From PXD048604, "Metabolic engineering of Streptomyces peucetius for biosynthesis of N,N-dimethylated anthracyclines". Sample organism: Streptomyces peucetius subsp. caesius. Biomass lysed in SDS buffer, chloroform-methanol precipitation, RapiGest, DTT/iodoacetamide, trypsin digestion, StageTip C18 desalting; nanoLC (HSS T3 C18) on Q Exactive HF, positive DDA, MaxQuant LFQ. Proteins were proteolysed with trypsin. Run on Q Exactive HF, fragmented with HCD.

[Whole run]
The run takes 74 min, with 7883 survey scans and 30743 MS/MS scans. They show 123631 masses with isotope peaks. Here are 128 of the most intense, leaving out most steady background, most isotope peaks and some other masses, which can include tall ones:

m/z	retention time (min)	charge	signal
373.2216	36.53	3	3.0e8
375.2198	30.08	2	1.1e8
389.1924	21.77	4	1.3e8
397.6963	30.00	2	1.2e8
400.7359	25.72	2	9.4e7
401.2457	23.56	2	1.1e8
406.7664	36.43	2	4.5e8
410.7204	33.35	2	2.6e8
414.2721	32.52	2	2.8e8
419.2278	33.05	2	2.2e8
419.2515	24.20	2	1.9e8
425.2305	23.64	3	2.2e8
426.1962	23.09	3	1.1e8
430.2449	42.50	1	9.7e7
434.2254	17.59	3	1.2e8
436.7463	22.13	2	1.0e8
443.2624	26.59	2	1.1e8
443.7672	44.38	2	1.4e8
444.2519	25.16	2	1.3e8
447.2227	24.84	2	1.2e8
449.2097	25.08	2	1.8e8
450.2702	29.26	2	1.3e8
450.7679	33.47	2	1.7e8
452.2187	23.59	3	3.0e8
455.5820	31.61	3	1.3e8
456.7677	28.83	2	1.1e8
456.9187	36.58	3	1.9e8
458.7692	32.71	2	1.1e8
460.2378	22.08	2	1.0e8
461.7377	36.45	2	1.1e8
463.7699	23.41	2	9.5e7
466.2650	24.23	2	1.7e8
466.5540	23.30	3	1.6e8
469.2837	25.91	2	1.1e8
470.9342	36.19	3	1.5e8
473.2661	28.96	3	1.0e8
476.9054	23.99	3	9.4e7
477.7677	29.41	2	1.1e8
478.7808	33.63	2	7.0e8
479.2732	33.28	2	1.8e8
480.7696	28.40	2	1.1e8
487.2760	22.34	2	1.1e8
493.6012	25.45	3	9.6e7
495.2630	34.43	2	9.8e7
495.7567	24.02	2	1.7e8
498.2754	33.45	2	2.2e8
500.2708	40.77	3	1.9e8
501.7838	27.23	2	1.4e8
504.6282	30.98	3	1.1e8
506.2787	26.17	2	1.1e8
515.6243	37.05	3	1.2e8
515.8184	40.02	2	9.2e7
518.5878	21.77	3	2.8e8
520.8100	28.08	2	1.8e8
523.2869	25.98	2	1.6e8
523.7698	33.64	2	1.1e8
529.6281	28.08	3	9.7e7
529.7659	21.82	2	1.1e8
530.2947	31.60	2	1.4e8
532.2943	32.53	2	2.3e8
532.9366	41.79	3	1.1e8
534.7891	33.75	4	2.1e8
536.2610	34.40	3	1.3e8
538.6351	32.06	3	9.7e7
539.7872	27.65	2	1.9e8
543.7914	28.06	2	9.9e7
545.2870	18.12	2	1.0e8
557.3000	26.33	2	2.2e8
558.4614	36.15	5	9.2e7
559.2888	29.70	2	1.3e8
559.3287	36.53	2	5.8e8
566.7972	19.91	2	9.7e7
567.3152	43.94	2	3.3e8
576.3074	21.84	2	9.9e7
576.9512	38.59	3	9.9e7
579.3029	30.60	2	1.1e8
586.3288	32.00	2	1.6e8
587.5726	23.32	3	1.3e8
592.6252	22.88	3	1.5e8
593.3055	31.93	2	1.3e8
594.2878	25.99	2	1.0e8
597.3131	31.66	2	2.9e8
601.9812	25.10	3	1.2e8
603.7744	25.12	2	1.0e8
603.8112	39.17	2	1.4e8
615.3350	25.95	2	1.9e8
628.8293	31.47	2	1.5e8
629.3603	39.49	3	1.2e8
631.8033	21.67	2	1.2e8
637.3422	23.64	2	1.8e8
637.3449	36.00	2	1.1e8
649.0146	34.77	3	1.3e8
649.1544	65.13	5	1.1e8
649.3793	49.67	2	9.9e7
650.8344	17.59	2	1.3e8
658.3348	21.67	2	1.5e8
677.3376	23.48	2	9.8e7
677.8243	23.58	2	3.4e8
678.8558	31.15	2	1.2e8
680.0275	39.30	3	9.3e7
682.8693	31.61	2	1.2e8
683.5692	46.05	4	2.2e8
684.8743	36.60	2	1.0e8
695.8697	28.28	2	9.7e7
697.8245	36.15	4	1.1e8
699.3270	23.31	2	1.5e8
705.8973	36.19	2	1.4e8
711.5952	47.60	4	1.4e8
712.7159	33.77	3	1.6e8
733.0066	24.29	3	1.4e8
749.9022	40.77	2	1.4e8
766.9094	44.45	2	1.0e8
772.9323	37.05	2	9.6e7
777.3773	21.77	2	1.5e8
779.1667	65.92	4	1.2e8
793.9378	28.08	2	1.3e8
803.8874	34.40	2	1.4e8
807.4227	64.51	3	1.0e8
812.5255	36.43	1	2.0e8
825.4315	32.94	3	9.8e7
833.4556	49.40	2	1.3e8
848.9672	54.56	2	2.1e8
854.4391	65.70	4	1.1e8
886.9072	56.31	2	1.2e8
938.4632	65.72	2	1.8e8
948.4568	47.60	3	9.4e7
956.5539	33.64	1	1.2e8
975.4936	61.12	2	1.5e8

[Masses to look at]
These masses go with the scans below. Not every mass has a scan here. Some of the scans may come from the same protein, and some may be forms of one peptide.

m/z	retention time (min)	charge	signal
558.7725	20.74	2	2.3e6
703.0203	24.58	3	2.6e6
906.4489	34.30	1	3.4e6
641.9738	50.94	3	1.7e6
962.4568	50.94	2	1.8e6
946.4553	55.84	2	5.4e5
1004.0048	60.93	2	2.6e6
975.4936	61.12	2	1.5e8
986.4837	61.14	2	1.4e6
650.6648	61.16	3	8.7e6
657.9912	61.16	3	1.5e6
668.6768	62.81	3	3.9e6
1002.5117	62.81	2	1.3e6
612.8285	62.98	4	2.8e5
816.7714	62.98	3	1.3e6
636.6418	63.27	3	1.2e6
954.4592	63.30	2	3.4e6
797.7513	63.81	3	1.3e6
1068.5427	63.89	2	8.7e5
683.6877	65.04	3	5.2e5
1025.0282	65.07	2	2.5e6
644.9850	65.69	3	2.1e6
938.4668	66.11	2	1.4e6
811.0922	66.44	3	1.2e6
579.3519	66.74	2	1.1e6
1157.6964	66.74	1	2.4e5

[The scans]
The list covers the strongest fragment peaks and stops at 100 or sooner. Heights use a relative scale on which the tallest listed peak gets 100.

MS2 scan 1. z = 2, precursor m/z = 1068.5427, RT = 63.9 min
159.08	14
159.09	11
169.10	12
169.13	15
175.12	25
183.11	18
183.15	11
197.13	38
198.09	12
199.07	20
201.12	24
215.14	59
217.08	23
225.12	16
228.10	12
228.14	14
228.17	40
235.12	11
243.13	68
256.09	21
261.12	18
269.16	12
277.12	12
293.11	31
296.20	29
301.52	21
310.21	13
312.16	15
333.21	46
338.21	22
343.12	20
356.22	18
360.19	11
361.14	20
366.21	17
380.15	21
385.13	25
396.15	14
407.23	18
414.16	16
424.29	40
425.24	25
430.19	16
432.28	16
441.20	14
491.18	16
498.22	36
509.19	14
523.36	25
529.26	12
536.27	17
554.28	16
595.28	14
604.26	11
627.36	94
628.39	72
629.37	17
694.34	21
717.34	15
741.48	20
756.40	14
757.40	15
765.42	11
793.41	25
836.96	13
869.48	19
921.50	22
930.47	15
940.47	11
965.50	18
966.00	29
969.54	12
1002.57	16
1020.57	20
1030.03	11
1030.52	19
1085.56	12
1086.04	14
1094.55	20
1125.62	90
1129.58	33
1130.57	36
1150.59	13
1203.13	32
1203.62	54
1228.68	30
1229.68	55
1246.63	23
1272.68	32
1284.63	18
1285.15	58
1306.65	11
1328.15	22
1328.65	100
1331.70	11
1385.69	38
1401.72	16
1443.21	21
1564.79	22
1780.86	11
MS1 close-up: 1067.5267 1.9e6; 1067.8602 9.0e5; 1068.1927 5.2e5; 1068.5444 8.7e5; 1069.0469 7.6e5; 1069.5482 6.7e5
Ion assignments:
| m/z | ion |
|---|---|
| 333.21 | y3 |
| 432.28 | y4 |
| 741.48 | y7 |
| 1125.62 | y11 |
| 1272.68 | y12 |
| 1401.72 | y13 |
| 1564.79 | y14 |
| 1780.86 | y16 |
| 243.13 | b2 |
| 356.22 | b3 |
| 225.12 | b2-H2O |
| 338.21 | b3-H2O |
| 425.24 | b4-H2O |
| 554.28 | b5-H2O |
| 717.34 | b6-H2O |
| 215.14 | a2 |
| 296.20 | internal PVV |
| 310.21 | internal LPV |
| 380.15 | internal SEY |
| 385.13 | internal PGDD |
| 424.29 | internal PVVK |
| 441.20 | internal DDLP |
| 498.22 | internal PGDDL |
| 509.19 | internal SEYE |
| 523.36 | internal PVVKV |
Likeliest peptide: ELLSEYEFPGDDLPVVKVS, probability 99%
From: Elongation factor Tu (tuf, A0ABY6ICY7)

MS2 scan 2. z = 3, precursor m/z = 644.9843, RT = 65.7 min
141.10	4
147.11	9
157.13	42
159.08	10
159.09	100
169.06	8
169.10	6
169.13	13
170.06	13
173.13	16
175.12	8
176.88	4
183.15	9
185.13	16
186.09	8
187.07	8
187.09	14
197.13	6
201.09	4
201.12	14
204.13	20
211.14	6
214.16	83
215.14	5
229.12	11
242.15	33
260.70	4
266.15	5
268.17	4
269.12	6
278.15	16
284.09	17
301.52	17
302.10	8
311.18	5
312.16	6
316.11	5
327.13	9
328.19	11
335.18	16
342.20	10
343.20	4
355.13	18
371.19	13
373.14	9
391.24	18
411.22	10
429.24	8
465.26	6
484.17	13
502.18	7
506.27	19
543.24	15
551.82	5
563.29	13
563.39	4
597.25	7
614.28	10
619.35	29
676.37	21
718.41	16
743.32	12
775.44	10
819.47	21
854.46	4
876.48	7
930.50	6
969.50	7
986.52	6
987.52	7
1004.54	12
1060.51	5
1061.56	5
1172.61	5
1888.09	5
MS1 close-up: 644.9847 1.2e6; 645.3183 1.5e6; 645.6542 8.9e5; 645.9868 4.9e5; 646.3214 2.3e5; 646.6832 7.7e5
Ion assignments:
| m/z | ion |
|---|---|
| 147.11 | y1 |
| 278.15 | y2 |
| 391.24 | y3 |
| 506.27 | y4 |
| 619.35 | y5 |
| 718.41 | y6 |
| 819.47 | y7 |
| 1004.54 | y9 |
| 242.15 | b2 |
| 371.19 | b3 |
| 543.24 | b5 |
| 614.28 | b6 |
| 743.32 | b7 |
| 930.50 | y8-NH3 |
| 465.26 | y8-H2O++ |
| 987.52 | y9-NH3 |
| 1172.61 | y10-H2O |
| 214.16 | a2 |
| 343.20 | a3 |
| 159.08 | internal EG-CO |
| 169.06 | internal EG-H2O |
| 173.13 | internal TV-CO |
| 186.09 | internal GQ |
| 187.07 | internal EG |
| 201.09 | internal AE |
| 201.12 | internal TV |
| 229.12 | internal LD |
| 284.09 | internal EGD-H2O |
| 302.10 | internal EGD |
| 316.11 | internal DAE |
| 328.19 | internal VLD |
| 342.20 | internal LDL |
| 373.14 | internal EGDA |
| 429.24 | internal TVLD |
| 159.09 | imm W |
Likeliest peptide: (+57.02)-ALEGDAEWGQTVLDLMK, probability 70%
From: Elongation factor Tu (tuf, A0ABY6ICY7), if the peptide is right

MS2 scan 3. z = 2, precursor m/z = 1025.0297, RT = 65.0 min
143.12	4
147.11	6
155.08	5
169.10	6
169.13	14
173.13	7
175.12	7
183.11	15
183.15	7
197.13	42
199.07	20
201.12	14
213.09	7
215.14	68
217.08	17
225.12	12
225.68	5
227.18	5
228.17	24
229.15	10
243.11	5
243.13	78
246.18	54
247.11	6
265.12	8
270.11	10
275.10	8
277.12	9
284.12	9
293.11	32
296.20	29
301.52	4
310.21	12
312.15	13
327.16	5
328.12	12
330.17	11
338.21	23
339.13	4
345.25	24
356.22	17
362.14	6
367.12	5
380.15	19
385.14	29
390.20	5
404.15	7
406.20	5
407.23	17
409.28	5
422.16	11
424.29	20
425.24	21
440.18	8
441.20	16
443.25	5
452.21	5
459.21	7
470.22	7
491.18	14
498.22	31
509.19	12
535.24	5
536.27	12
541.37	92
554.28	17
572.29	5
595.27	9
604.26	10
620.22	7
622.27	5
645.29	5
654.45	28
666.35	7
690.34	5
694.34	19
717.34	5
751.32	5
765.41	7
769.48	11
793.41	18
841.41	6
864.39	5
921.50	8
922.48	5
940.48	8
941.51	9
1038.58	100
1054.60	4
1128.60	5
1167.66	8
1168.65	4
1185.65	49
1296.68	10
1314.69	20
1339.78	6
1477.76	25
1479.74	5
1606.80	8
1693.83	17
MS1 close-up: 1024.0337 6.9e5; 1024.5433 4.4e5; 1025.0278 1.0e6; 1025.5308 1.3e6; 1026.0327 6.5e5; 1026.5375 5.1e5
Against scan 1, the neutral mass is about 87.03 Da lighter. Shared peaks include scan 1's b2 and b3. Moved by the same mass: scan 1's y3 to 246.18 (y2 here), y4 to 345.25 (y3 here), y7 to 654.45 (y6 here), y11 to 1038.58 (y10 here), y12 to 1185.65 (y11 here).
Ion assignments:
| m/z | ion |
|---|---|
| 246.18 | y2 |
| 345.25 | y3 |
| 541.37 | y5 |
| 654.45 | y6 |
| 769.48 | y7 |
| 1038.58 | y10 |
| 1185.65 | y11 |
| 1314.69 | y12 |
| 1477.76 | y13 |
| 1606.80 | y14 |
| 1693.83 | y15 |
| 243.13 | b2 |
| 356.22 | b3 |
| 443.25 | b4 |
| 572.29 | b5 |
| 864.39 | b7 |
| 228.17 | y2-H2O |
| 229.15 | y2-NH3 |
| 1296.68 | y12-H2O |
| 225.12 | b2-H2O |
| 338.21 | b3-H2O |
| 425.24 | b4-H2O |
| 554.28 | b5-H2O |
| 717.34 | b6-H2O |
| 215.14 | a2 |
| 155.08 | internal PG |
| 169.13 | internal PV-CO |
| 173.13 | internal LS-CO |
| 183.11 | internal LS-H2O |
| 197.13 | internal PV |
| 199.07 | internal SE-H2O |
| 201.12 | internal LS |
| 217.08 | internal SE |
| 227.18 | internal LL |
| 265.12 | internal EY-CO |
| 270.11 | internal PGD |
| 275.10 | internal EY-H2O |
| 277.12 | internal EF |
| 293.11 | internal EY |
| 296.20 | internal PVV |
| 310.21 | internal LPV |
| 312.15 | internal LSE-H2O |
| 330.17 | internal LSE |
| 362.14 | internal SEY-H2O |
| 380.15 | internal SEY |
| 385.14 | internal PGDD |
| 404.15 | internal EYE-H2O |
| 409.28 | internal LPVV |
| 422.16 | internal EYE |
| 424.29 | internal PVVK |
| 440.18 | internal YEF |
| 441.20 | internal DDLP |
| 498.22 | internal PGDDL |
| 509.19 | internal SEYE |
| 595.27 | internal PGDDLP |
Likeliest peptide: ELLSEYEFPGDDLPVVKV, probability 99%
From: Elongation factor Tu (tuf, A0ABY6ICY7)

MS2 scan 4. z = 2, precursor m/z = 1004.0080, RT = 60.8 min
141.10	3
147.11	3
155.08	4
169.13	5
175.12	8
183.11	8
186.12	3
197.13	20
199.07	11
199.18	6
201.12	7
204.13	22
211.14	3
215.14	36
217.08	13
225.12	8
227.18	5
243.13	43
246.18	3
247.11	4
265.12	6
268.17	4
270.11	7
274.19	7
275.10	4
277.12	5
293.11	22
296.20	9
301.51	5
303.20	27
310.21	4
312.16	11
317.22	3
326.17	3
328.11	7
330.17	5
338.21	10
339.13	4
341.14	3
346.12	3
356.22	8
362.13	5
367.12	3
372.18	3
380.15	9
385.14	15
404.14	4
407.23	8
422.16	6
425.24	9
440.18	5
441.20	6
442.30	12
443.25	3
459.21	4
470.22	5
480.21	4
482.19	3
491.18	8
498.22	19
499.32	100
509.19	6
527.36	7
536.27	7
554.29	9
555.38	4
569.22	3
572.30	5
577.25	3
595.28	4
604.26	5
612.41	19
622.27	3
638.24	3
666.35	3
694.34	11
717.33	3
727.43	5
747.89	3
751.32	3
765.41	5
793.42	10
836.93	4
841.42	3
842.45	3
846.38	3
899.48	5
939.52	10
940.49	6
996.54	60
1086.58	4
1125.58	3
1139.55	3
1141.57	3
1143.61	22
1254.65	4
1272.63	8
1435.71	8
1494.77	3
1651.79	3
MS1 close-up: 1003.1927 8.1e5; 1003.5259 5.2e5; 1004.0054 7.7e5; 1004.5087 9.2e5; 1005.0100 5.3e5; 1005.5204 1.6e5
Against scan 3, this peptide measures about 42.04 Da lighter. Recurring here: scan 3's b2, b3, b4 and b5. Shifted by that mass: scan 3's y2 to 204.13 (y1 here), y3 to 303.20 (y2 here), y5 to 499.32 (y4 here), y6 to 612.41 (y5 here), y7 to 727.43 (y6 here).
Ion assignments:
| m/z | ion |
|---|---|
| 204.13 | y1 |
| 303.20 | y2 |
| 499.32 | y4 |
| 612.41 | y5 |
| 727.43 | y6 |
| 899.48 | y8 |
| 996.54 | y9 |
| 1143.61 | y10 |
| 1435.71 | y12 |
| 1651.79 | y14 |
| 243.13 | b2 |
| 356.22 | b3 |
| 443.25 | b4 |
| 572.30 | b5 |
| 186.12 | y1-H2O |
| 1254.65 | y11-H2O |
| 225.12 | b2-H2O |
| 338.21 | b3-H2O |
| 425.24 | b4-H2O |
| 554.29 | b5-H2O |
| 846.38 | b7-H2O |
| 215.14 | a2 |
| 155.08 | internal PG |
| 169.13 | internal PV-CO |
| 183.11 | internal LS-H2O |
| 197.13 | internal PV |
| 199.07 | internal SE-H2O |
| 199.18 | internal LL-CO |
| 201.12 | internal LS |
| 211.14 | internal LP |
| 217.08 | internal SE |
| 227.18 | internal LL |
| 265.12 | internal EY-CO |
| 270.11 | internal PGD |
| 275.10 | internal EY-H2O |
| 277.12 | internal EF |
| 293.11 | internal EY |
| 296.20 | internal PVV |
| 310.21 | internal LPV |
| 312.16 | internal LSE-H2O |
| 326.17 | internal DLP |
| 330.17 | internal LSE |
| 362.13 | internal SEY-H2O |
| 380.15 | internal SEY |
| 385.14 | internal PGDD |
| 404.14 | internal EYE-H2O |
| 422.16 | internal EYE |
| 440.18 | internal YEF |
| 441.20 | internal DDLP |
| 498.22 | internal PGDDL |
| 509.19 | internal SEYE |
| 569.22 | internal EYEF |
| 595.28 | internal PGDDLP |
Likeliest peptide: ELLSEYEFPGDDLPVVK(+57.02), probability 75%
From: Elongation factor Tu (tuf, A0ABY6ICY7), if the peptide is right

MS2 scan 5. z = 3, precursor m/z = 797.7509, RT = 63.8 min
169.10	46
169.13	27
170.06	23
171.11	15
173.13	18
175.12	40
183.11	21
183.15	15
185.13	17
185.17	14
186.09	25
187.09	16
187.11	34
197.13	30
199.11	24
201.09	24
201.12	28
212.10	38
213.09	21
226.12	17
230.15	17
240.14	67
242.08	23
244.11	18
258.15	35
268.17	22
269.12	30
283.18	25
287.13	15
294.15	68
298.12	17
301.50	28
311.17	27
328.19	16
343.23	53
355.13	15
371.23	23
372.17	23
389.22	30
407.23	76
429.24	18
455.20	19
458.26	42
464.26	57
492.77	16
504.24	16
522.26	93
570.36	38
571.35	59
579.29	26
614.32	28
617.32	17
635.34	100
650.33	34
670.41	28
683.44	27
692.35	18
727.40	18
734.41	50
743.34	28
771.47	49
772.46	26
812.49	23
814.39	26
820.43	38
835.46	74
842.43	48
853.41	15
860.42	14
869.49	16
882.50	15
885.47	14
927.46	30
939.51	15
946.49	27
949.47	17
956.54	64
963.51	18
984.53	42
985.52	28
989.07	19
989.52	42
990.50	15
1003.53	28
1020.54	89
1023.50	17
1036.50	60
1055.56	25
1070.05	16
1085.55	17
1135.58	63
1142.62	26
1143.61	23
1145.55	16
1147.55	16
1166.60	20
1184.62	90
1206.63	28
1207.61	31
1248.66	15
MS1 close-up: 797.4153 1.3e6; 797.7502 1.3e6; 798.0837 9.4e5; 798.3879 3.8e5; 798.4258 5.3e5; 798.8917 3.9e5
Ion assignments:
| m/z | ion |
|---|---|
| 294.15 | y2 |
| 407.23 | y3 |
| 522.26 | y4 |
| 635.34 | y5 |
| 734.41 | y6 |
| 835.46 | y7 |
| 963.51 | y8 |
| 1020.54 | y9 |
| 1206.63 | y10 |
| 187.11 | b2 |
| 258.15 | b3 |
| 371.23 | b4 |
| 570.36 | b6 |
| 683.44 | b7 |
| 812.49 | b8 |
| 984.53 | b10 |
| 492.77 | b10++ |
| 1055.56 | b11 |
| 1184.62 | b12 |
| 458.26 | y4-CH4SO |
| 504.24 | y4-H2O |
| 571.35 | y5-CH4SO |
| 670.41 | y6-CH4SO |
| 771.47 | y7-CH4SO |
| 946.49 | y8-NH3 |
| 1142.62 | y10-CH4SO |
| 169.10 | b2-H2O |
| 240.14 | b3-H2O |
| 1166.60 | b12-H2O |
| 230.15 | a3 |
| 343.23 | a4 |
| 956.54 | a10 |
| 269.12 | internal GQT-H2O |
| 287.13 | internal GQT |
| 328.19 | internal VLD |
| 372.17 | internal WGQ |
| 429.24 | internal TVLD |
Likeliest peptide: VSALKALEGDAEWGQTVLDLM(+15.99)K picked at isotope +1, probability 99%
From: Elongation factor Tu (tuf, A0ABY6ICY7)

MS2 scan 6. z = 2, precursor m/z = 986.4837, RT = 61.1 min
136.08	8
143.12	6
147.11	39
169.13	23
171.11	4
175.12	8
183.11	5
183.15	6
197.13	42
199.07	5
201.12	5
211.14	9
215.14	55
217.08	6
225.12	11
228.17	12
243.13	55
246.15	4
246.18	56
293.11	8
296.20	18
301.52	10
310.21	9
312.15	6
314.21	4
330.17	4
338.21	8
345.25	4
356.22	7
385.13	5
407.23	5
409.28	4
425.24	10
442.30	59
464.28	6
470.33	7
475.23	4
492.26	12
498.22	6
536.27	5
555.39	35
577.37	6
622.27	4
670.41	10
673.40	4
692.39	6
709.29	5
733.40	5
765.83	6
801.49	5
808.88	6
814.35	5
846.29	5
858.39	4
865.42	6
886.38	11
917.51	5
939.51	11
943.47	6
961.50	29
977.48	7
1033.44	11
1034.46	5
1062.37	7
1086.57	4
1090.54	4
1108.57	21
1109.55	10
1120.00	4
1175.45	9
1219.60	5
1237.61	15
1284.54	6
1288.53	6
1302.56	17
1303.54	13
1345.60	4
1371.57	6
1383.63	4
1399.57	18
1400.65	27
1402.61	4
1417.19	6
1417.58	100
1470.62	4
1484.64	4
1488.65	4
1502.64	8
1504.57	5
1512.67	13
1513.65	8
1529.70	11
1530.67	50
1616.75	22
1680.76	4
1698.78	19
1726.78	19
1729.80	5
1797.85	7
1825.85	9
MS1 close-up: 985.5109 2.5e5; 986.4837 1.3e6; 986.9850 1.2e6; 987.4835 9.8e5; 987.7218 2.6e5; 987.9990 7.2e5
Against scan 3, this peptide measures about 77.09 Da lighter. The peaks in common include that scan's b2 and b3. Moved by the same mass: that scan's y12 to 1237.61 (y11 here), y13 to 1400.65 (y12 here), y14 to 1529.70 (y13 here), y15 to 1616.75 (y14 here).
Ion assignments:
| m/z | ion |
|---|---|
| 147.11 | y1 |
| 246.18 | y2 |
| 345.25 | y3 |
| 442.30 | y4 |
| 555.39 | y5 |
| 670.41 | y6 |
| 939.51 | y9 |
| 1086.57 | y10 |
| 1237.61 | y11 |
| 1400.65 | y12 |
| 1529.70 | y13 |
| 1616.75 | y14 |
| 808.88 | y14++ |
| 1729.80 | y15 |
| 865.42 | y15++ |
| 243.13 | b2 |
| 356.22 | b3 |
| 886.38 | b7 |
| 1033.44 | b8 |
| 1302.56 | b11 |
| 1417.58 | b12 |
| 1530.67 | b13 |
| 1726.78 | b15 |
| 1825.85 | b16 |
| 228.17 | y2-H2O |
| 1219.60 | y11-H2O |
| 1383.63 | y12-NH3 |
| 225.12 | b2-H2O |
| 338.21 | b3-H2O |
| 425.24 | b4-H2O |
| 1284.54 | b11-H2O |
| 1399.57 | b12-H2O |
| 1512.67 | b13-H2O |
| 215.14 | a2 |
| 858.39 | a7 |
| 1698.78 | a15 |
| 1797.85 | a16 |
| 977.48 | p-H2O++ |
| 169.13 | internal PV-CO |
| 183.11 | internal LS-H2O |
| 183.15 | internal LP-CO |
| 197.13 | internal PV |
| 199.07 | internal SE-H2O |
| 201.12 | internal LS |
| 211.14 | internal LP |
| 217.08 | internal SE |
| 293.11 | internal EY |
| 296.20 | internal PVV |
| 310.21 | internal LPV |
| 312.15 | internal LSE-H2O |
| 314.21 | internal LLS |
| 330.17 | internal LSE |
| 385.13 | internal PGDD |
| 409.28 | internal LPVV |
| 498.22 | internal PGDDL |
| 136.08 | imm Y |
Likeliest peptide: ELLSEYEFPGDDLPVVK plus a sodium ion in place of a proton (+21.982 Da), site not determined, probability 90%
From: Elongation factor Tu (tuf, A0ABY6ICY7)

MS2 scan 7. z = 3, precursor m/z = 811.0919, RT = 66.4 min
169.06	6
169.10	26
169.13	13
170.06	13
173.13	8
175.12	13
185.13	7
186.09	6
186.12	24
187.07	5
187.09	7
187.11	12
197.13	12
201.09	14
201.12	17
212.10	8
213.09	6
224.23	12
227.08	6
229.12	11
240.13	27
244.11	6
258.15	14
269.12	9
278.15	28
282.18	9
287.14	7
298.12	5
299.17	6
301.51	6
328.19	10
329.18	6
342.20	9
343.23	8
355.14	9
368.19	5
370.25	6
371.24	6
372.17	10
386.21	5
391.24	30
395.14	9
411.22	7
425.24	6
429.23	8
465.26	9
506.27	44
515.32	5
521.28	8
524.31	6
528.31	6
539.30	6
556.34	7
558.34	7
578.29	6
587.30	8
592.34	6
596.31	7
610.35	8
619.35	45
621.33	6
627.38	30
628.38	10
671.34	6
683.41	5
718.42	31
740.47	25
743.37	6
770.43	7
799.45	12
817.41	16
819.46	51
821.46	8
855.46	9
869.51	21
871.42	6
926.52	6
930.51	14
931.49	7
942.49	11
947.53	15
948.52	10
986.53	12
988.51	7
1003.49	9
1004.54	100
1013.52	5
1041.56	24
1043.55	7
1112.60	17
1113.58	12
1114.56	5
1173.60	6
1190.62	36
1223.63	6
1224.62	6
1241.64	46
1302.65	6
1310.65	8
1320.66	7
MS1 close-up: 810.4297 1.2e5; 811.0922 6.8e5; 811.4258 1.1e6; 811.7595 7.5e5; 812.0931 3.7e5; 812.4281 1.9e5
Ion assignments:
| m/z | ion |
|---|---|
| 278.15 | y2 |
| 391.24 | y3 |
| 506.27 | y4 |
| 619.35 | y5 |
| 718.42 | y6 |
| 819.46 | y7 |
| 947.53 | y8 |
| 1004.54 | y9 |
| 1190.62 | y10 |
| 187.11 | b2 |
| 258.15 | b3 |
| 556.34 | b5 |
| 627.38 | b6 |
| 740.47 | b7 |
| 869.51 | b8 |
| 1041.56 | b10 |
| 521.28 | b10++ |
| 1112.60 | b11 |
| 1241.64 | b12 |
| 621.33 | b12++ |
| 930.51 | y8-NH3 |
| 465.26 | y8-H2O++ |
| 986.53 | y9-H2O |
| 1173.60 | y10-NH3 |
| 587.30 | y10-NH3++ |
| 1302.65 | y11-NH3 |
| 1114.56 | y20-NH3++ |
| 169.10 | b2-H2O |
| 240.13 | b3-H2O |
| 610.35 | b6-NH3 |
| 1223.63 | b12-H2O |
| 1224.62 | b12-NH3 |
| 169.06 | internal EG-H2O |
| 173.13 | internal TV-CO |
| 185.13 | internal AL |
| 186.09 | internal GQ |
| 187.07 | internal EG |
| 201.09 | internal AE |
| 201.12 | internal TV |
| 229.12 | internal LD |
| 244.11 | internal WG |
| 269.12 | internal GQT-H2O |
| 287.14 | internal GQT |
| 328.19 | internal VLD |
| 329.18 | internal QTV |
| 342.20 | internal LDL |
| 370.25 | internal ALK(+57.02) |
| 372.17 | internal WGQ |
| 386.21 | internal GQTV |
| 429.23 | internal TVLD |
Likeliest peptide: VSALK(+57.02)ALEGDAEWGQTVLDLMK, probability 75%
From: Elongation factor Tu (tuf, A0ABY6ICY7), if the peptide is right

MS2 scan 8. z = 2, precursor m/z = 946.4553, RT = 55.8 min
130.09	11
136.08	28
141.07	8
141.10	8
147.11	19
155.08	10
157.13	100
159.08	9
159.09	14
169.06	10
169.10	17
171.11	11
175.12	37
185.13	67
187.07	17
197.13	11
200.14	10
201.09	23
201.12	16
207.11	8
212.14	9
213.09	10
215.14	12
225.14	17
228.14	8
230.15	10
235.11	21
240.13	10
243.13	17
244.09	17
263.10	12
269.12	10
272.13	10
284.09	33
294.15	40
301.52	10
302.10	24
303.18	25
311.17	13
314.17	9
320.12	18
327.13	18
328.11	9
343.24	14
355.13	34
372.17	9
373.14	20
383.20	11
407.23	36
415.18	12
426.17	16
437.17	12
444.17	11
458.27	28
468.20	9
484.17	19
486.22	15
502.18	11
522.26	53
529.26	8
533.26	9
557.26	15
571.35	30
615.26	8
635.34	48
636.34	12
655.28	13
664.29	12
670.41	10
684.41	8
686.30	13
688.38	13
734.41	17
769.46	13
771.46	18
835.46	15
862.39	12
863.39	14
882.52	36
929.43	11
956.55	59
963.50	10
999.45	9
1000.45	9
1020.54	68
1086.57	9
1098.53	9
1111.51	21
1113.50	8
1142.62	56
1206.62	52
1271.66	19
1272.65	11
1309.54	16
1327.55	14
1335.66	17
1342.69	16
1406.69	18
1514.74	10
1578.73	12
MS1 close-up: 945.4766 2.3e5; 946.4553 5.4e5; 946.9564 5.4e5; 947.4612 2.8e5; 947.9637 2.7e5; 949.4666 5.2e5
Ion assignments:
| m/z | ion |
|---|---|
| 147.11 | y1 |
| 294.15 | y2 |
| 407.23 | y3 |
| 522.26 | y4 |
| 635.34 | y5 |
| 734.41 | y6 |
| 835.46 | y7 |
| 1020.54 | y9 |
| 1206.62 | y10 |
| 1335.66 | y11 |
| 1406.69 | y12 |
| 1578.73 | y14 |
| 185.13 | b2 |
| 314.17 | b3 |
| 486.22 | b5 |
| 557.26 | b6 |
| 686.30 | b7 |
| 130.09 | y1-NH3 |
| 230.15 | y2-CH4SO |
| 343.24 | y3-CH4SO |
| 571.35 | y5-CH4SO |
| 771.46 | y7-CH4SO |
| 956.55 | y9-CH4SO |
| 1142.62 | y10-CH4SO |
| 1271.66 | y11-CH4SO |
| 468.20 | b5-H2O |
| 157.13 | a2 |
| 529.26 | a6 |
| 244.09 | internal GDA |
| 284.09 | internal EGD-H2O |
| 302.10 | internal EGD |
| 372.17 | internal WGQ |
| 373.14 | internal EGDA |
| 415.18 | internal LEGD |
| 159.09 | imm W |
Likeliest peptide: ALEGDAEWGQTVLDLM(+15.99)K, probability 90%
From: Elongation factor Tu (tuf, A0ABY6ICY7)

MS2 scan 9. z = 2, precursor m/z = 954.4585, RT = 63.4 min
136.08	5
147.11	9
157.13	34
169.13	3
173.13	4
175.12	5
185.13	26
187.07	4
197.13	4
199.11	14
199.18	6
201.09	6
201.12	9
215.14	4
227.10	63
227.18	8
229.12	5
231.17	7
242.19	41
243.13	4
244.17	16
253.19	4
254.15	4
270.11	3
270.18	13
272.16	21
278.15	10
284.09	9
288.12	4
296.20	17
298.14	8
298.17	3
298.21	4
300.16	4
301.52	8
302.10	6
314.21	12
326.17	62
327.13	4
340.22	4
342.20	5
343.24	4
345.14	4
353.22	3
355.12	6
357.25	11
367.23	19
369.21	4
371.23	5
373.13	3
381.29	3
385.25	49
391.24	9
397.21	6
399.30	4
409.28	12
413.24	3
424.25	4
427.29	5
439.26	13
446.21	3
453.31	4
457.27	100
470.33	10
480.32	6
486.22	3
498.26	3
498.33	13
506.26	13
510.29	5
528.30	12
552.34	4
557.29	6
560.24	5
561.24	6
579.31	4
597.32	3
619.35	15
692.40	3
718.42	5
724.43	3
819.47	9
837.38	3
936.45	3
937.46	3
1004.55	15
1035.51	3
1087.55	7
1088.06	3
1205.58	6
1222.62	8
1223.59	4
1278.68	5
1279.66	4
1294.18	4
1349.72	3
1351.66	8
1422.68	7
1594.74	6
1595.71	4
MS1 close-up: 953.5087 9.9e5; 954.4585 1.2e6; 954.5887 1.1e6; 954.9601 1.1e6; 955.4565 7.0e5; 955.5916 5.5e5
Against scan 8, this peptide measures about 16.01 Da heavier. Recurring here: scan 8's b2, b5 and y1. Moved by the same mass: that scan's y10 to 1222.62, y11 to 1351.66, y12 to 1422.68, y14 to 1594.74.
Ion assignments:
| m/z | ion |
|---|---|
| 147.11 | y1 |
| 278.15 | y2 |
| 391.24 | y3 |
| 506.26 | y4 |
| 619.35 | y5 |
| 718.42 | y6 |
| 819.47 | y7 |
| 1004.55 | y9 |
| 1222.62 | y10 |
| 1351.66 | y11 |
| 1422.68 | y12 |
| 1594.74 | y14 |
| 185.13 | b2 |
| 486.22 | b5 |
| 1205.58 | y10-NH3 |
| 157.13 | a2 |
Likeliest peptide: ALEGDAEW(+31.99)GQTVLDLMK, probability 90%
From: Elongation factor Tu (tuf, A0ABY6ICY7)

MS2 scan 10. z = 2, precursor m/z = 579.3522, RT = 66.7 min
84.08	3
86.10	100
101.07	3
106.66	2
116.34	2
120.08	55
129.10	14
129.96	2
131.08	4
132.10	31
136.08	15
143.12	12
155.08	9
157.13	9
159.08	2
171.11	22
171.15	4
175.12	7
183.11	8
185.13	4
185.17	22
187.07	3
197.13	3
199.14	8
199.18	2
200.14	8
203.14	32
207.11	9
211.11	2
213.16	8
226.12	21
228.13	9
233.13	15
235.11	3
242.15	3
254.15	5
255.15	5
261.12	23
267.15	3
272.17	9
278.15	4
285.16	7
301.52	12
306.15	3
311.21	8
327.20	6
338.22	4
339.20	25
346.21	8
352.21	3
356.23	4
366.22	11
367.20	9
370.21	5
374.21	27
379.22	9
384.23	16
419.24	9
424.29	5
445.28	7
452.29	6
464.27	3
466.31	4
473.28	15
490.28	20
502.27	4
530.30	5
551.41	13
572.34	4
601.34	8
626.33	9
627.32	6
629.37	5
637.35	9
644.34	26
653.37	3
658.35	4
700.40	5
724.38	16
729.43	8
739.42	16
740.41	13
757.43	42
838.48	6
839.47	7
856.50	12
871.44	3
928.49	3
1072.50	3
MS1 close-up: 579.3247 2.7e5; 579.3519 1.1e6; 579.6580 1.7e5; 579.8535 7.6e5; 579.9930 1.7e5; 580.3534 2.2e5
Ion assignments:
| m/z | ion |
|---|---|
| 132.10 | y1 |
| 203.14 | y2 |
| 228.13 | b2 |
| 285.16 | b3 |
| 384.23 | b4 |
| 644.34 | b6 |
| 757.43 | b7 |
| 856.50 | b8 |
| 185.13 | y2-H2O |
| 211.11 | b2-NH3 |
| 267.15 | b3-H2O |
| 366.22 | b4-H2O |
| 367.20 | b4-NH3 |
| 626.33 | b6-H2O |
| 627.32 | b6-NH3 |
| 739.42 | b7-H2O |
| 740.41 | b7-NH3 |
| 838.48 | b8-H2O |
| 839.47 | b8-NH3 |
| 101.07 | a1 |
| 200.14 | a2 |
| 356.23 | a4 |
| 729.43 | a7 |
| 254.15 | internal GVP |
| 374.21 | internal PYI |
| 473.28 | internal VPYI |
| 572.34 | internal PYIVV |
| 86.10 | imm L/I |
| 136.08 | imm Y |
Likeliest peptide: QVGVPYIVVAL, probability 99%
From: Elongation factor Tu (tuf, A0ABY6ICY7)

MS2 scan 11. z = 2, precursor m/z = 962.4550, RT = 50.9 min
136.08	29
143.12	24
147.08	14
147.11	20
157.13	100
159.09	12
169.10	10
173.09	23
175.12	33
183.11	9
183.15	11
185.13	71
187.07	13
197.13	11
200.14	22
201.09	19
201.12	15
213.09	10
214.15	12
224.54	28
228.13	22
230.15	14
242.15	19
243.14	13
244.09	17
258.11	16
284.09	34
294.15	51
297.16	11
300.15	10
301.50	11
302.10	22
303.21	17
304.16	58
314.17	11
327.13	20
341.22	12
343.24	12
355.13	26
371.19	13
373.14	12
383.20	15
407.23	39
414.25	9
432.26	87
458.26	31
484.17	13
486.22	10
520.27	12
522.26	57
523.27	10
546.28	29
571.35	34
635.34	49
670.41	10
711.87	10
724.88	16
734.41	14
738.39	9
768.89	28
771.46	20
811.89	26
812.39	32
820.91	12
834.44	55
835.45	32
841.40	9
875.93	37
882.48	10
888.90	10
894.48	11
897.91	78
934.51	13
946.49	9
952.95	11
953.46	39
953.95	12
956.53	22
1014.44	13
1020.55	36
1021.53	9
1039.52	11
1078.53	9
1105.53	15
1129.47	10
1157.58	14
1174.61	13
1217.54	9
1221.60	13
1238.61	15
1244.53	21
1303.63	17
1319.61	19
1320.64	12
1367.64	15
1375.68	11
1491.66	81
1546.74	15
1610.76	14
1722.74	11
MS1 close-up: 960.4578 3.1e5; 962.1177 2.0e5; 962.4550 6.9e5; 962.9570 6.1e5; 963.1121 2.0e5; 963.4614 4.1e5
Relative to scan 9, this peptide measures about 15.99 Da heavier. The peaks in common include scan 9's b2, b5 and y1. Shifted by that mass: that scan's y2 to 294.15, y3 to 407.23, y4 to 522.26, y5 to 635.34, y6 to 734.41.
Ion assignments:
| m/z | ion |
|---|---|
| 147.11 | y1 |
| 294.15 | y2 |
| 407.23 | y3 |
| 522.26 | y4 |
| 635.34 | y5 |
| 734.41 | y6 |
| 835.45 | y7 |
| 1020.55 | y9 |
| 1238.61 | y10 |
| 1367.64 | y11 |
| 1610.76 | y14 |
| 185.13 | b2 |
| 314.17 | b3 |
| 371.19 | b4 |
| 486.22 | b5 |
| 230.15 | y2-CH4SO |
| 343.24 | y3-CH4SO |
| 458.26 | y4-CH4SO |
| 571.35 | y5-CH4SO |
| 670.41 | y6-CH4SO |
| 771.46 | y7-CH4SO |
| 946.49 | y8-NH3 |
| 1174.61 | y10-CH4SO |
| 1221.60 | y10-NH3 |
| 1546.74 | y14-CH4SO |
| 1722.74 | y15-NH3 |
| 157.13 | a2 |
| 953.46 | p-H2O++ |
| 953.95 | p-NH3++ |
| 244.09 | internal GDA |
| 284.09 | internal EGD-H2O |
| 300.15 | internal LEG |
| 302.10 | internal EGD |
| 373.14 | internal EGDA |
| 159.09 | imm W |
Likeliest peptide: ALEGDAEW(+31.99)GQTVLDLM(+15.99)K, probability 90%
From: Elongation factor Tu (tuf, A0ABY6ICY7)

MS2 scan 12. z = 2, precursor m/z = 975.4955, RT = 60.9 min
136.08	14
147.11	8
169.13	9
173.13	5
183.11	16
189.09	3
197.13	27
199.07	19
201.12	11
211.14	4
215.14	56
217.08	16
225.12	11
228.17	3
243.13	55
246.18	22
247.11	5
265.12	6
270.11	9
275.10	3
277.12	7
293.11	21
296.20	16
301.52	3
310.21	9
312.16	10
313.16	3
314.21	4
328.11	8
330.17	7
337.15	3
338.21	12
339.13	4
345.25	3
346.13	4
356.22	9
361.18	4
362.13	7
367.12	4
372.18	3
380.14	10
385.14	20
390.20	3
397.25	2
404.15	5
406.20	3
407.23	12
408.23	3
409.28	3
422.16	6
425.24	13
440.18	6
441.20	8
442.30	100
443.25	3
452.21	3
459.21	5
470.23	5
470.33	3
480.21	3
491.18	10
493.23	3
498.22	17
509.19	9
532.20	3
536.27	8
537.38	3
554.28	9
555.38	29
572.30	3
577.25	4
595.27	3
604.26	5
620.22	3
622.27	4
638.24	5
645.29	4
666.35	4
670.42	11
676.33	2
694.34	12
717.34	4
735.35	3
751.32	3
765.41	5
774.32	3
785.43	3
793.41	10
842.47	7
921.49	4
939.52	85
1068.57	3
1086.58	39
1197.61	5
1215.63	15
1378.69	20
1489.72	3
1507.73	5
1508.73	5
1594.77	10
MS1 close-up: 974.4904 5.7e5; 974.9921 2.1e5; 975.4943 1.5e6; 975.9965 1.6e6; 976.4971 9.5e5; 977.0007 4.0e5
Compared with scan 6, this peptide measures about 21.98 Da lighter. Recurring here: scan 6's y1, y2, y3, y4, y5, y6, y9 and y10. Shifted by that mass: that scan's y11 to 1215.63, y12 to 1378.69, y13 to 1507.73, y14 to 1594.77.
Ion assignments:
| m/z | ion |
|---|---|
| 147.11 | y1 |
| 246.18 | y2 |
| 345.25 | y3 |
| 442.30 | y4 |
| 555.38 | y5 |
| 670.42 | y6 |
| 842.47 | y8 |
| 939.52 | y9 |
| 1086.58 | y10 |
| 1215.63 | y11 |
| 1378.69 | y12 |
| 1507.73 | y13 |
| 1594.77 | y14 |
| 243.13 | b2 |
| 356.22 | b3 |
| 443.25 | b4 |
| 572.30 | b5 |
| 228.17 | y2-H2O |
| 1068.57 | y10-H2O |
| 1197.61 | y11-H2O |
| 1489.72 | y13-H2O |
| 225.12 | b2-H2O |
| 338.21 | b3-H2O |
| 425.24 | b4-H2O |
| 554.28 | b5-H2O |
| 215.14 | a2 |
| 169.13 | internal PV-CO |
| 173.13 | internal LS-CO |
| 183.11 | internal LS-H2O |
| 189.09 | internal SE-CO |
| 197.13 | internal PV |
| 199.07 | internal SE-H2O |
| 201.12 | internal LS |
| 211.14 | internal LP |
| 217.08 | internal SE |
| 265.12 | internal EY-CO |
| 270.11 | internal PGD |
| 275.10 | internal EY-H2O |
| 277.12 | internal EF |
| 293.11 | internal EY |
| 296.20 | internal PVV |
| 310.21 | internal LPV |
| 312.16 | internal LSE-H2O |
| 314.21 | internal LLS |
| 330.17 | internal LSE |
| 362.13 | internal SEY-H2O |
| 380.14 | internal SEY |
| 385.14 | internal PGDD |
| 404.15 | internal EYE-H2O |
| 409.28 | internal LPVV |
| 422.16 | internal EYE |
| 440.18 | internal YEF |
| 441.20 | internal DDLP |
| 493.23 | internal LSEY |
| 498.22 | internal PGDDL |
| 509.19 | internal SEYE |
| 595.27 | internal PGDDLP |
| 136.08 | imm Y |
| 1508.73 | y13 isotope |
Likeliest peptide: ELLSEYEFPGDDLPVVK, probability 99%
From: Elongation factor Tu (tuf, A0ABY6ICY7)

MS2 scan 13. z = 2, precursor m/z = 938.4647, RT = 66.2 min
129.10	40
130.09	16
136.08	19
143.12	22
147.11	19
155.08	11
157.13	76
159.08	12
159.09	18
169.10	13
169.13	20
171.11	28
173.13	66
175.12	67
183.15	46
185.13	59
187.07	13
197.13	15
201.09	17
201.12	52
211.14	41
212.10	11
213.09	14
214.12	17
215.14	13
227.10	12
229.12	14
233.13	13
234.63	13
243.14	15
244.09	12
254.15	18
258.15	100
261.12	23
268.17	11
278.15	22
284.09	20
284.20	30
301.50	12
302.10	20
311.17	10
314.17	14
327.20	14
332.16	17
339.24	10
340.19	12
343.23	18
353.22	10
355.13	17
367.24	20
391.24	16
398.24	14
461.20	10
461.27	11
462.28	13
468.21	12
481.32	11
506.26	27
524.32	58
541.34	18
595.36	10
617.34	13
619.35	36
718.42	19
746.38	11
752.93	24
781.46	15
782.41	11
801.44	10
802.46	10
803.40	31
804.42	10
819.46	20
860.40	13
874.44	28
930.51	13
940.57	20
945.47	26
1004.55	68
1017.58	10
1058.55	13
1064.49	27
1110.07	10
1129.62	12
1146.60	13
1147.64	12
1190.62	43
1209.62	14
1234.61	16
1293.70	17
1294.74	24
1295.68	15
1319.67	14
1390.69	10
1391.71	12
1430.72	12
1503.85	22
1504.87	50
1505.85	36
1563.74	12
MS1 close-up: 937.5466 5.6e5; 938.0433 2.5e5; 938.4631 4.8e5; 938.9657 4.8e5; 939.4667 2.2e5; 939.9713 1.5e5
Relative to scan 8, this peptide measures about 15.98 Da lighter. The peaks in common include that scan's b2, b3 and y1. Moved by the same mass: scan 8's y5 to 619.35, y6 to 718.42, y9 to 1004.55, y10 to 1190.62, y11 to 1319.67.
Ion assignments:
| m/z | ion |
|---|---|
| 147.11 | y1 |
| 278.15 | y2 |
| 391.24 | y3 |
| 506.26 | y4 |
| 619.35 | y5 |
| 718.42 | y6 |
| 819.46 | y7 |
| 1004.55 | y9 |
| 1190.62 | y10 |
| 1319.67 | y11 |
| 1390.69 | y12 |
| 185.13 | b2 |
| 314.17 | b3 |
| 129.10 | y1-H2O |
| 130.09 | y1-NH3 |
| 261.12 | y2-NH3 |
| 930.51 | y8-NH3 |
| 468.21 | b5-H2O |
| 157.13 | a2 |
| 244.09 | internal GDA |
| 284.09 | internal EGD-H2O |
| 302.10 | internal EGD |
| 159.09 | imm W |
Likeliest peptide: ALEGDAEWGQTVLDLMK, probability 99%
From: Elongation factor Tu (tuf, A0ABY6ICY7)

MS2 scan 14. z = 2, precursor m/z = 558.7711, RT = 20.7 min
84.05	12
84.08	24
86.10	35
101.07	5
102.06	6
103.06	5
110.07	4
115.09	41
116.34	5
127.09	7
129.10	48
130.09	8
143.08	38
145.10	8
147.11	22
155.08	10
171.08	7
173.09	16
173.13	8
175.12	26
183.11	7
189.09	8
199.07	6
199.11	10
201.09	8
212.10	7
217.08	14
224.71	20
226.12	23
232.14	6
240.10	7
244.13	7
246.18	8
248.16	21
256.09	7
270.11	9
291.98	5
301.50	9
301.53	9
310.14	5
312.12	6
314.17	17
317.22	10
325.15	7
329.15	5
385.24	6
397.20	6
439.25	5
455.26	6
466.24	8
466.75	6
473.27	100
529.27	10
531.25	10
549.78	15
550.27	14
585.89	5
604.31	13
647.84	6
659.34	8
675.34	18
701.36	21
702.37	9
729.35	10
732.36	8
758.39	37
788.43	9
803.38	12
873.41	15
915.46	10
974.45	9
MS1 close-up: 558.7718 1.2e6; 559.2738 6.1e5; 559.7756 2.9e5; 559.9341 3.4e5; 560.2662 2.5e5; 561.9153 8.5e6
Ion assignments:
| m/z | ion |
|---|---|
| 147.11 | y1 |
| 248.16 | y2 |
| 473.27 | y4 |
| 604.31 | y5 |
| 701.36 | y6 |
| 758.39 | y7 |
| 873.41 | y8 |
| 974.45 | y9 |
| 143.08 | b2 |
| 244.13 | b3 |
| 129.10 | y1-H2O |
| 130.09 | y1-NH3 |
| 455.26 | y4-H2O |
| 226.12 | b3-H2O |
| 115.09 | a2 |
| 270.11 | internal DGP |
| 84.05 | imm Q-NH3 |
| 84.08 | imm K-NH3 |
| 101.07 | imm Q |
Likeliest peptide: AATDGPMPQTK, probability 99%
From: Elongation factor Tu (tuf, A0ABY6ICY7)

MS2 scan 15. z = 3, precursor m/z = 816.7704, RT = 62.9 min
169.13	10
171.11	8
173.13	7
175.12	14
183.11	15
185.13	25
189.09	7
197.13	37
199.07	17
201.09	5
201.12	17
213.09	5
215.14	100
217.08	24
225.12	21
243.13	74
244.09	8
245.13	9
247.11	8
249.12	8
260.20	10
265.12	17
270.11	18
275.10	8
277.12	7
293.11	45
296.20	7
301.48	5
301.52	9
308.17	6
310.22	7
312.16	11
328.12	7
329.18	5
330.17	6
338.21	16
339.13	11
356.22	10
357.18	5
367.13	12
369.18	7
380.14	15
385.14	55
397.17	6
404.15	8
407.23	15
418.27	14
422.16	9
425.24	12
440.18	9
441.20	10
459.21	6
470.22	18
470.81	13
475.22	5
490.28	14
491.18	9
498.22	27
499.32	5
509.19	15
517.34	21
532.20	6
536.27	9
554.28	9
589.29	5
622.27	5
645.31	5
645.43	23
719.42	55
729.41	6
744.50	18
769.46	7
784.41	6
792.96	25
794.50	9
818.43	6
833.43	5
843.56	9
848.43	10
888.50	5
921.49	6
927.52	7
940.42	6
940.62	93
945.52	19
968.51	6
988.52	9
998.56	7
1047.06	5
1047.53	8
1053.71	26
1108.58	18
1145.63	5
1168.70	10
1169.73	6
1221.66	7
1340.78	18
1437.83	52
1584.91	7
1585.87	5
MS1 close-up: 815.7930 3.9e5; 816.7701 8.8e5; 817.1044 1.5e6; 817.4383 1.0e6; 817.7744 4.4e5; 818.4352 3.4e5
Against scan 1, this peptide measures about 312.22 Da heavier. Shared peaks include that scan's b2 and b3. Shifted by that mass: scan 1's y3 to 645.43 (y6 here), y4 to 744.50 (y7 here), y7 to 1053.71 (y10 here), y11 to 1437.83 (y14 here), y12 to 1584.91 (y15 here).
Ion assignments:
| m/z | ion |
|---|---|
| 260.20 | y2 |
| 418.27 | y4 |
| 517.34 | y5 |
| 645.43 | y6 |
| 744.50 | y7 |
| 843.56 | y8 |
| 940.62 | y9 |
| 470.81 | y9++ |
| 1053.71 | y10 |
| 1340.78 | y13 |
| 1437.83 | y14 |
| 719.42 | y14++ |
| 1584.91 | y15 |
| 792.96 | y15++ |
| 1047.06 | y19++ |
| 243.13 | b2 |
| 356.22 | b3 |
| 201.12 | y4-NH3++ |
| 499.32 | y5-H2O |
| 225.12 | b2-H2O |
| 338.21 | b3-H2O |
| 425.24 | b4-H2O |
| 554.28 | b5-H2O |
| 215.14 | a2 |
| 169.13 | internal PV-CO |
| 185.13 | internal AL |
| 189.09 | internal SE-CO |
| 197.13 | internal PV |
| 199.07 | internal SE-H2O |
| 217.08 | internal SE |
| 249.12 | internal EF-CO |
| 265.12 | internal EY-CO |
| 270.11 | internal PGD |
| 275.10 | internal EY-H2O |
| 277.12 | internal EF |
| 293.11 | internal EY |
| 296.20 | internal PVV |
| 310.22 | internal LPV |
| 312.16 | internal LSE-H2O |
| 330.17 | internal LSE |
| 380.14 | internal SEY |
| 385.14 | internal PGDD |
| 404.15 | internal EYE-H2O |
| 422.16 | internal EYE |
| 440.18 | internal YEF |
| 441.20 | internal DDLP |
| 498.22 | internal PGDDL |
| 509.19 | internal SEYE |
Likeliest peptide: ELLSEYEFPGDDLPVVKVSALK, probability 99%
From: Elongation factor Tu (tuf, A0ABY6ICY7)

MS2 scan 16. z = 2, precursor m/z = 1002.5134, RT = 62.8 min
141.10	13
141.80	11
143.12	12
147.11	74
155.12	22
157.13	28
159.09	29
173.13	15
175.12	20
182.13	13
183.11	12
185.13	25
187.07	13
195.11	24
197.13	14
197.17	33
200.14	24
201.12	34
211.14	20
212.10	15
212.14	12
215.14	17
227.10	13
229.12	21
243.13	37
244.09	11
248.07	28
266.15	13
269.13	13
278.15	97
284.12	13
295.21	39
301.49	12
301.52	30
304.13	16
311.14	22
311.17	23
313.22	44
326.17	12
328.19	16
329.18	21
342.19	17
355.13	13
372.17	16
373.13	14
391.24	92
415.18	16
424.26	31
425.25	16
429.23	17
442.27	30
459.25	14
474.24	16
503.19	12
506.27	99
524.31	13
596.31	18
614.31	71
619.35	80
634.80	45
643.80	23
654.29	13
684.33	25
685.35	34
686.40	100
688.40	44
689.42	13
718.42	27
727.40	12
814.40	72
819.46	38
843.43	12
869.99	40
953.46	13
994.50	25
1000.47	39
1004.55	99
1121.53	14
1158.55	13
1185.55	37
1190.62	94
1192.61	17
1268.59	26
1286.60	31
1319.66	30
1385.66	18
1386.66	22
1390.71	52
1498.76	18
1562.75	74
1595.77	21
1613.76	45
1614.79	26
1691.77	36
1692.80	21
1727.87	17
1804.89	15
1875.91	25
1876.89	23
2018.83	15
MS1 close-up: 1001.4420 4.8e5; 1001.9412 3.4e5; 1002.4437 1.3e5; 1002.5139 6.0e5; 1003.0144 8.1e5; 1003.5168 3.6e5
Relative to scan 13, this peptide measures about 128.10 Da heavier. The peaks in common include that scan's y4, y5, y6, y7, y9, y10, y11 and y12. Shifted by that mass: scan 13's b2 to 313.22 (b3 here), b3 to 442.27 (b4 here).
Ion assignments:
| m/z | ion |
|---|---|
| 147.11 | y1 |
| 278.15 | y2 |
| 391.24 | y3 |
| 506.27 | y4 |
| 619.35 | y5 |
| 718.42 | y6 |
| 819.46 | y7 |
| 1004.55 | y9 |
| 1190.62 | y10 |
| 1319.66 | y11 |
| 1390.71 | y12 |
| 1562.75 | y14 |
| 1691.77 | y15 |
| 1804.89 | y16 |
| 1875.91 | y17 |
| 200.14 | b2 |
| 313.22 | b3 |
| 442.27 | b4 |
| 614.31 | b6 |
| 685.35 | b7 |
| 814.40 | b8 |
| 1000.47 | b9 |
| 1185.55 | b11 |
| 1286.60 | b12 |
| 643.80 | b12++ |
| 1385.66 | b13 |
| 1498.76 | b14 |
| 1613.76 | b15 |
| 182.13 | b2-H2O |
| 183.11 | b2-NH3 |
| 295.21 | b3-H2O |
| 424.26 | b4-H2O |
| 596.31 | b6-H2O |
| 1268.59 | b12-H2O |
| 634.80 | b12-H2O++ |
| 684.33 | b13-H2O++ |
| 1595.77 | b15-H2O |
| 157.13 | internal AL-CO |
| 173.13 | internal TV-CO |
| 185.13 | internal AL |
| 187.07 | internal EG |
| 201.12 | internal TV |
| 215.14 | internal LE-CO |
| 229.12 | internal LD |
| 243.13 | internal LE |
| 244.09 | internal GDA |
| 311.17 | internal QTV-H2O |
| 328.19 | internal VLD |
| 329.18 | internal QTV |
| 372.17 | internal WGQ |
| 373.13 | internal EGDA |
| 415.18 | internal LEGD |
| 429.23 | internal TVLD |
| 159.09 | imm W |
| 1386.66 | b13 isotope |
Likeliest peptide: KALEGDAEWGQTVLDLMK, probability 99%
From: Elongation factor Tu (tuf, A0ABY6ICY7)

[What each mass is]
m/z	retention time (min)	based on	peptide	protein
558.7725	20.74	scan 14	AATDGPMPQTK	tuf
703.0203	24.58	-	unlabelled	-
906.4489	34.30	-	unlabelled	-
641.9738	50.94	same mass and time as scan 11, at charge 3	ALEGDAEW(+31.99)GQTVLDLM(+15.99)K	tuf
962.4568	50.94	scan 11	ALEGDAEW(+31.99)GQTVLDLM(+15.99)K	tuf
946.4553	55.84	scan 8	ALEGDAEWGQTVLDLM(+15.99)K	tuf
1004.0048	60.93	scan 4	ELLSEYEFPGDDLPVVK(+57.02) (uncertain)	tuf, if the peptide is right
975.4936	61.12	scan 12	ELLSEYEFPGDDLPVVK	tuf
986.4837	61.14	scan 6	ELLSEYEFPGDDLPVVK, carrying a sodium ion in place of a proton (+21.982 Da) at an undetermined site	tuf
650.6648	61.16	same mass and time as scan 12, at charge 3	ELLSEYEFPGDDLPVVK	tuf
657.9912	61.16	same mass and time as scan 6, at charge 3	ELLSEYEFPGDDLPVVK, carrying a sodium ion in place of a proton (+21.982 Da) at an undetermined site	tuf
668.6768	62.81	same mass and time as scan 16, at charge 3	KALEGDAEWGQTVLDLMK	tuf
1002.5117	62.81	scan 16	KALEGDAEWGQTVLDLMK	tuf
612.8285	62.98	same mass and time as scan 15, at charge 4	ELLSEYEFPGDDLPVVKVSALK	tuf
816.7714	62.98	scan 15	ELLSEYEFPGDDLPVVKVSALK	tuf
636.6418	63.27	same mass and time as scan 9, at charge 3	ALEGDAEW(+31.99)GQTVLDLMK	tuf
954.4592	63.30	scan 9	ALEGDAEW(+31.99)GQTVLDLMK	tuf
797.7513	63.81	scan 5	VSALKALEGDAEWGQTVLDLM(+15.99)K picked at isotope +1	tuf
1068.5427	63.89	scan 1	ELLSEYEFPGDDLPVVKVS	tuf
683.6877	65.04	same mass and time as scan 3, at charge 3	ELLSEYEFPGDDLPVVKV	tuf
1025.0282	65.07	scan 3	ELLSEYEFPGDDLPVVKV	tuf
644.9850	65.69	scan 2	(+57.02)-ALEGDAEWGQTVLDLMK (uncertain)	tuf, if the peptide is right
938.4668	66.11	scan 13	ALEGDAEWGQTVLDLMK	tuf
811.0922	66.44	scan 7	VSALK(+57.02)ALEGDAEWGQTVLDLMK (uncertain)	tuf, if the peptide is right
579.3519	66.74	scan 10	QVGVPYIVVAL	tuf
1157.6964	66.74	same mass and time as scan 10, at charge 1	QVGVPYIVVAL	tuf

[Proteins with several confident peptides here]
- Scans 1, 3, 5, 6, 8, 9, 10, 11, 12, 13, 14, 15 and 16: 9 peptides of Elongation factor Tu (tuf, A0ABY6ICY7). These scans cover residues 109-119, 127-137 and 158-196 of its 397 residues. Scans 2, 4 and 7 may belong here too.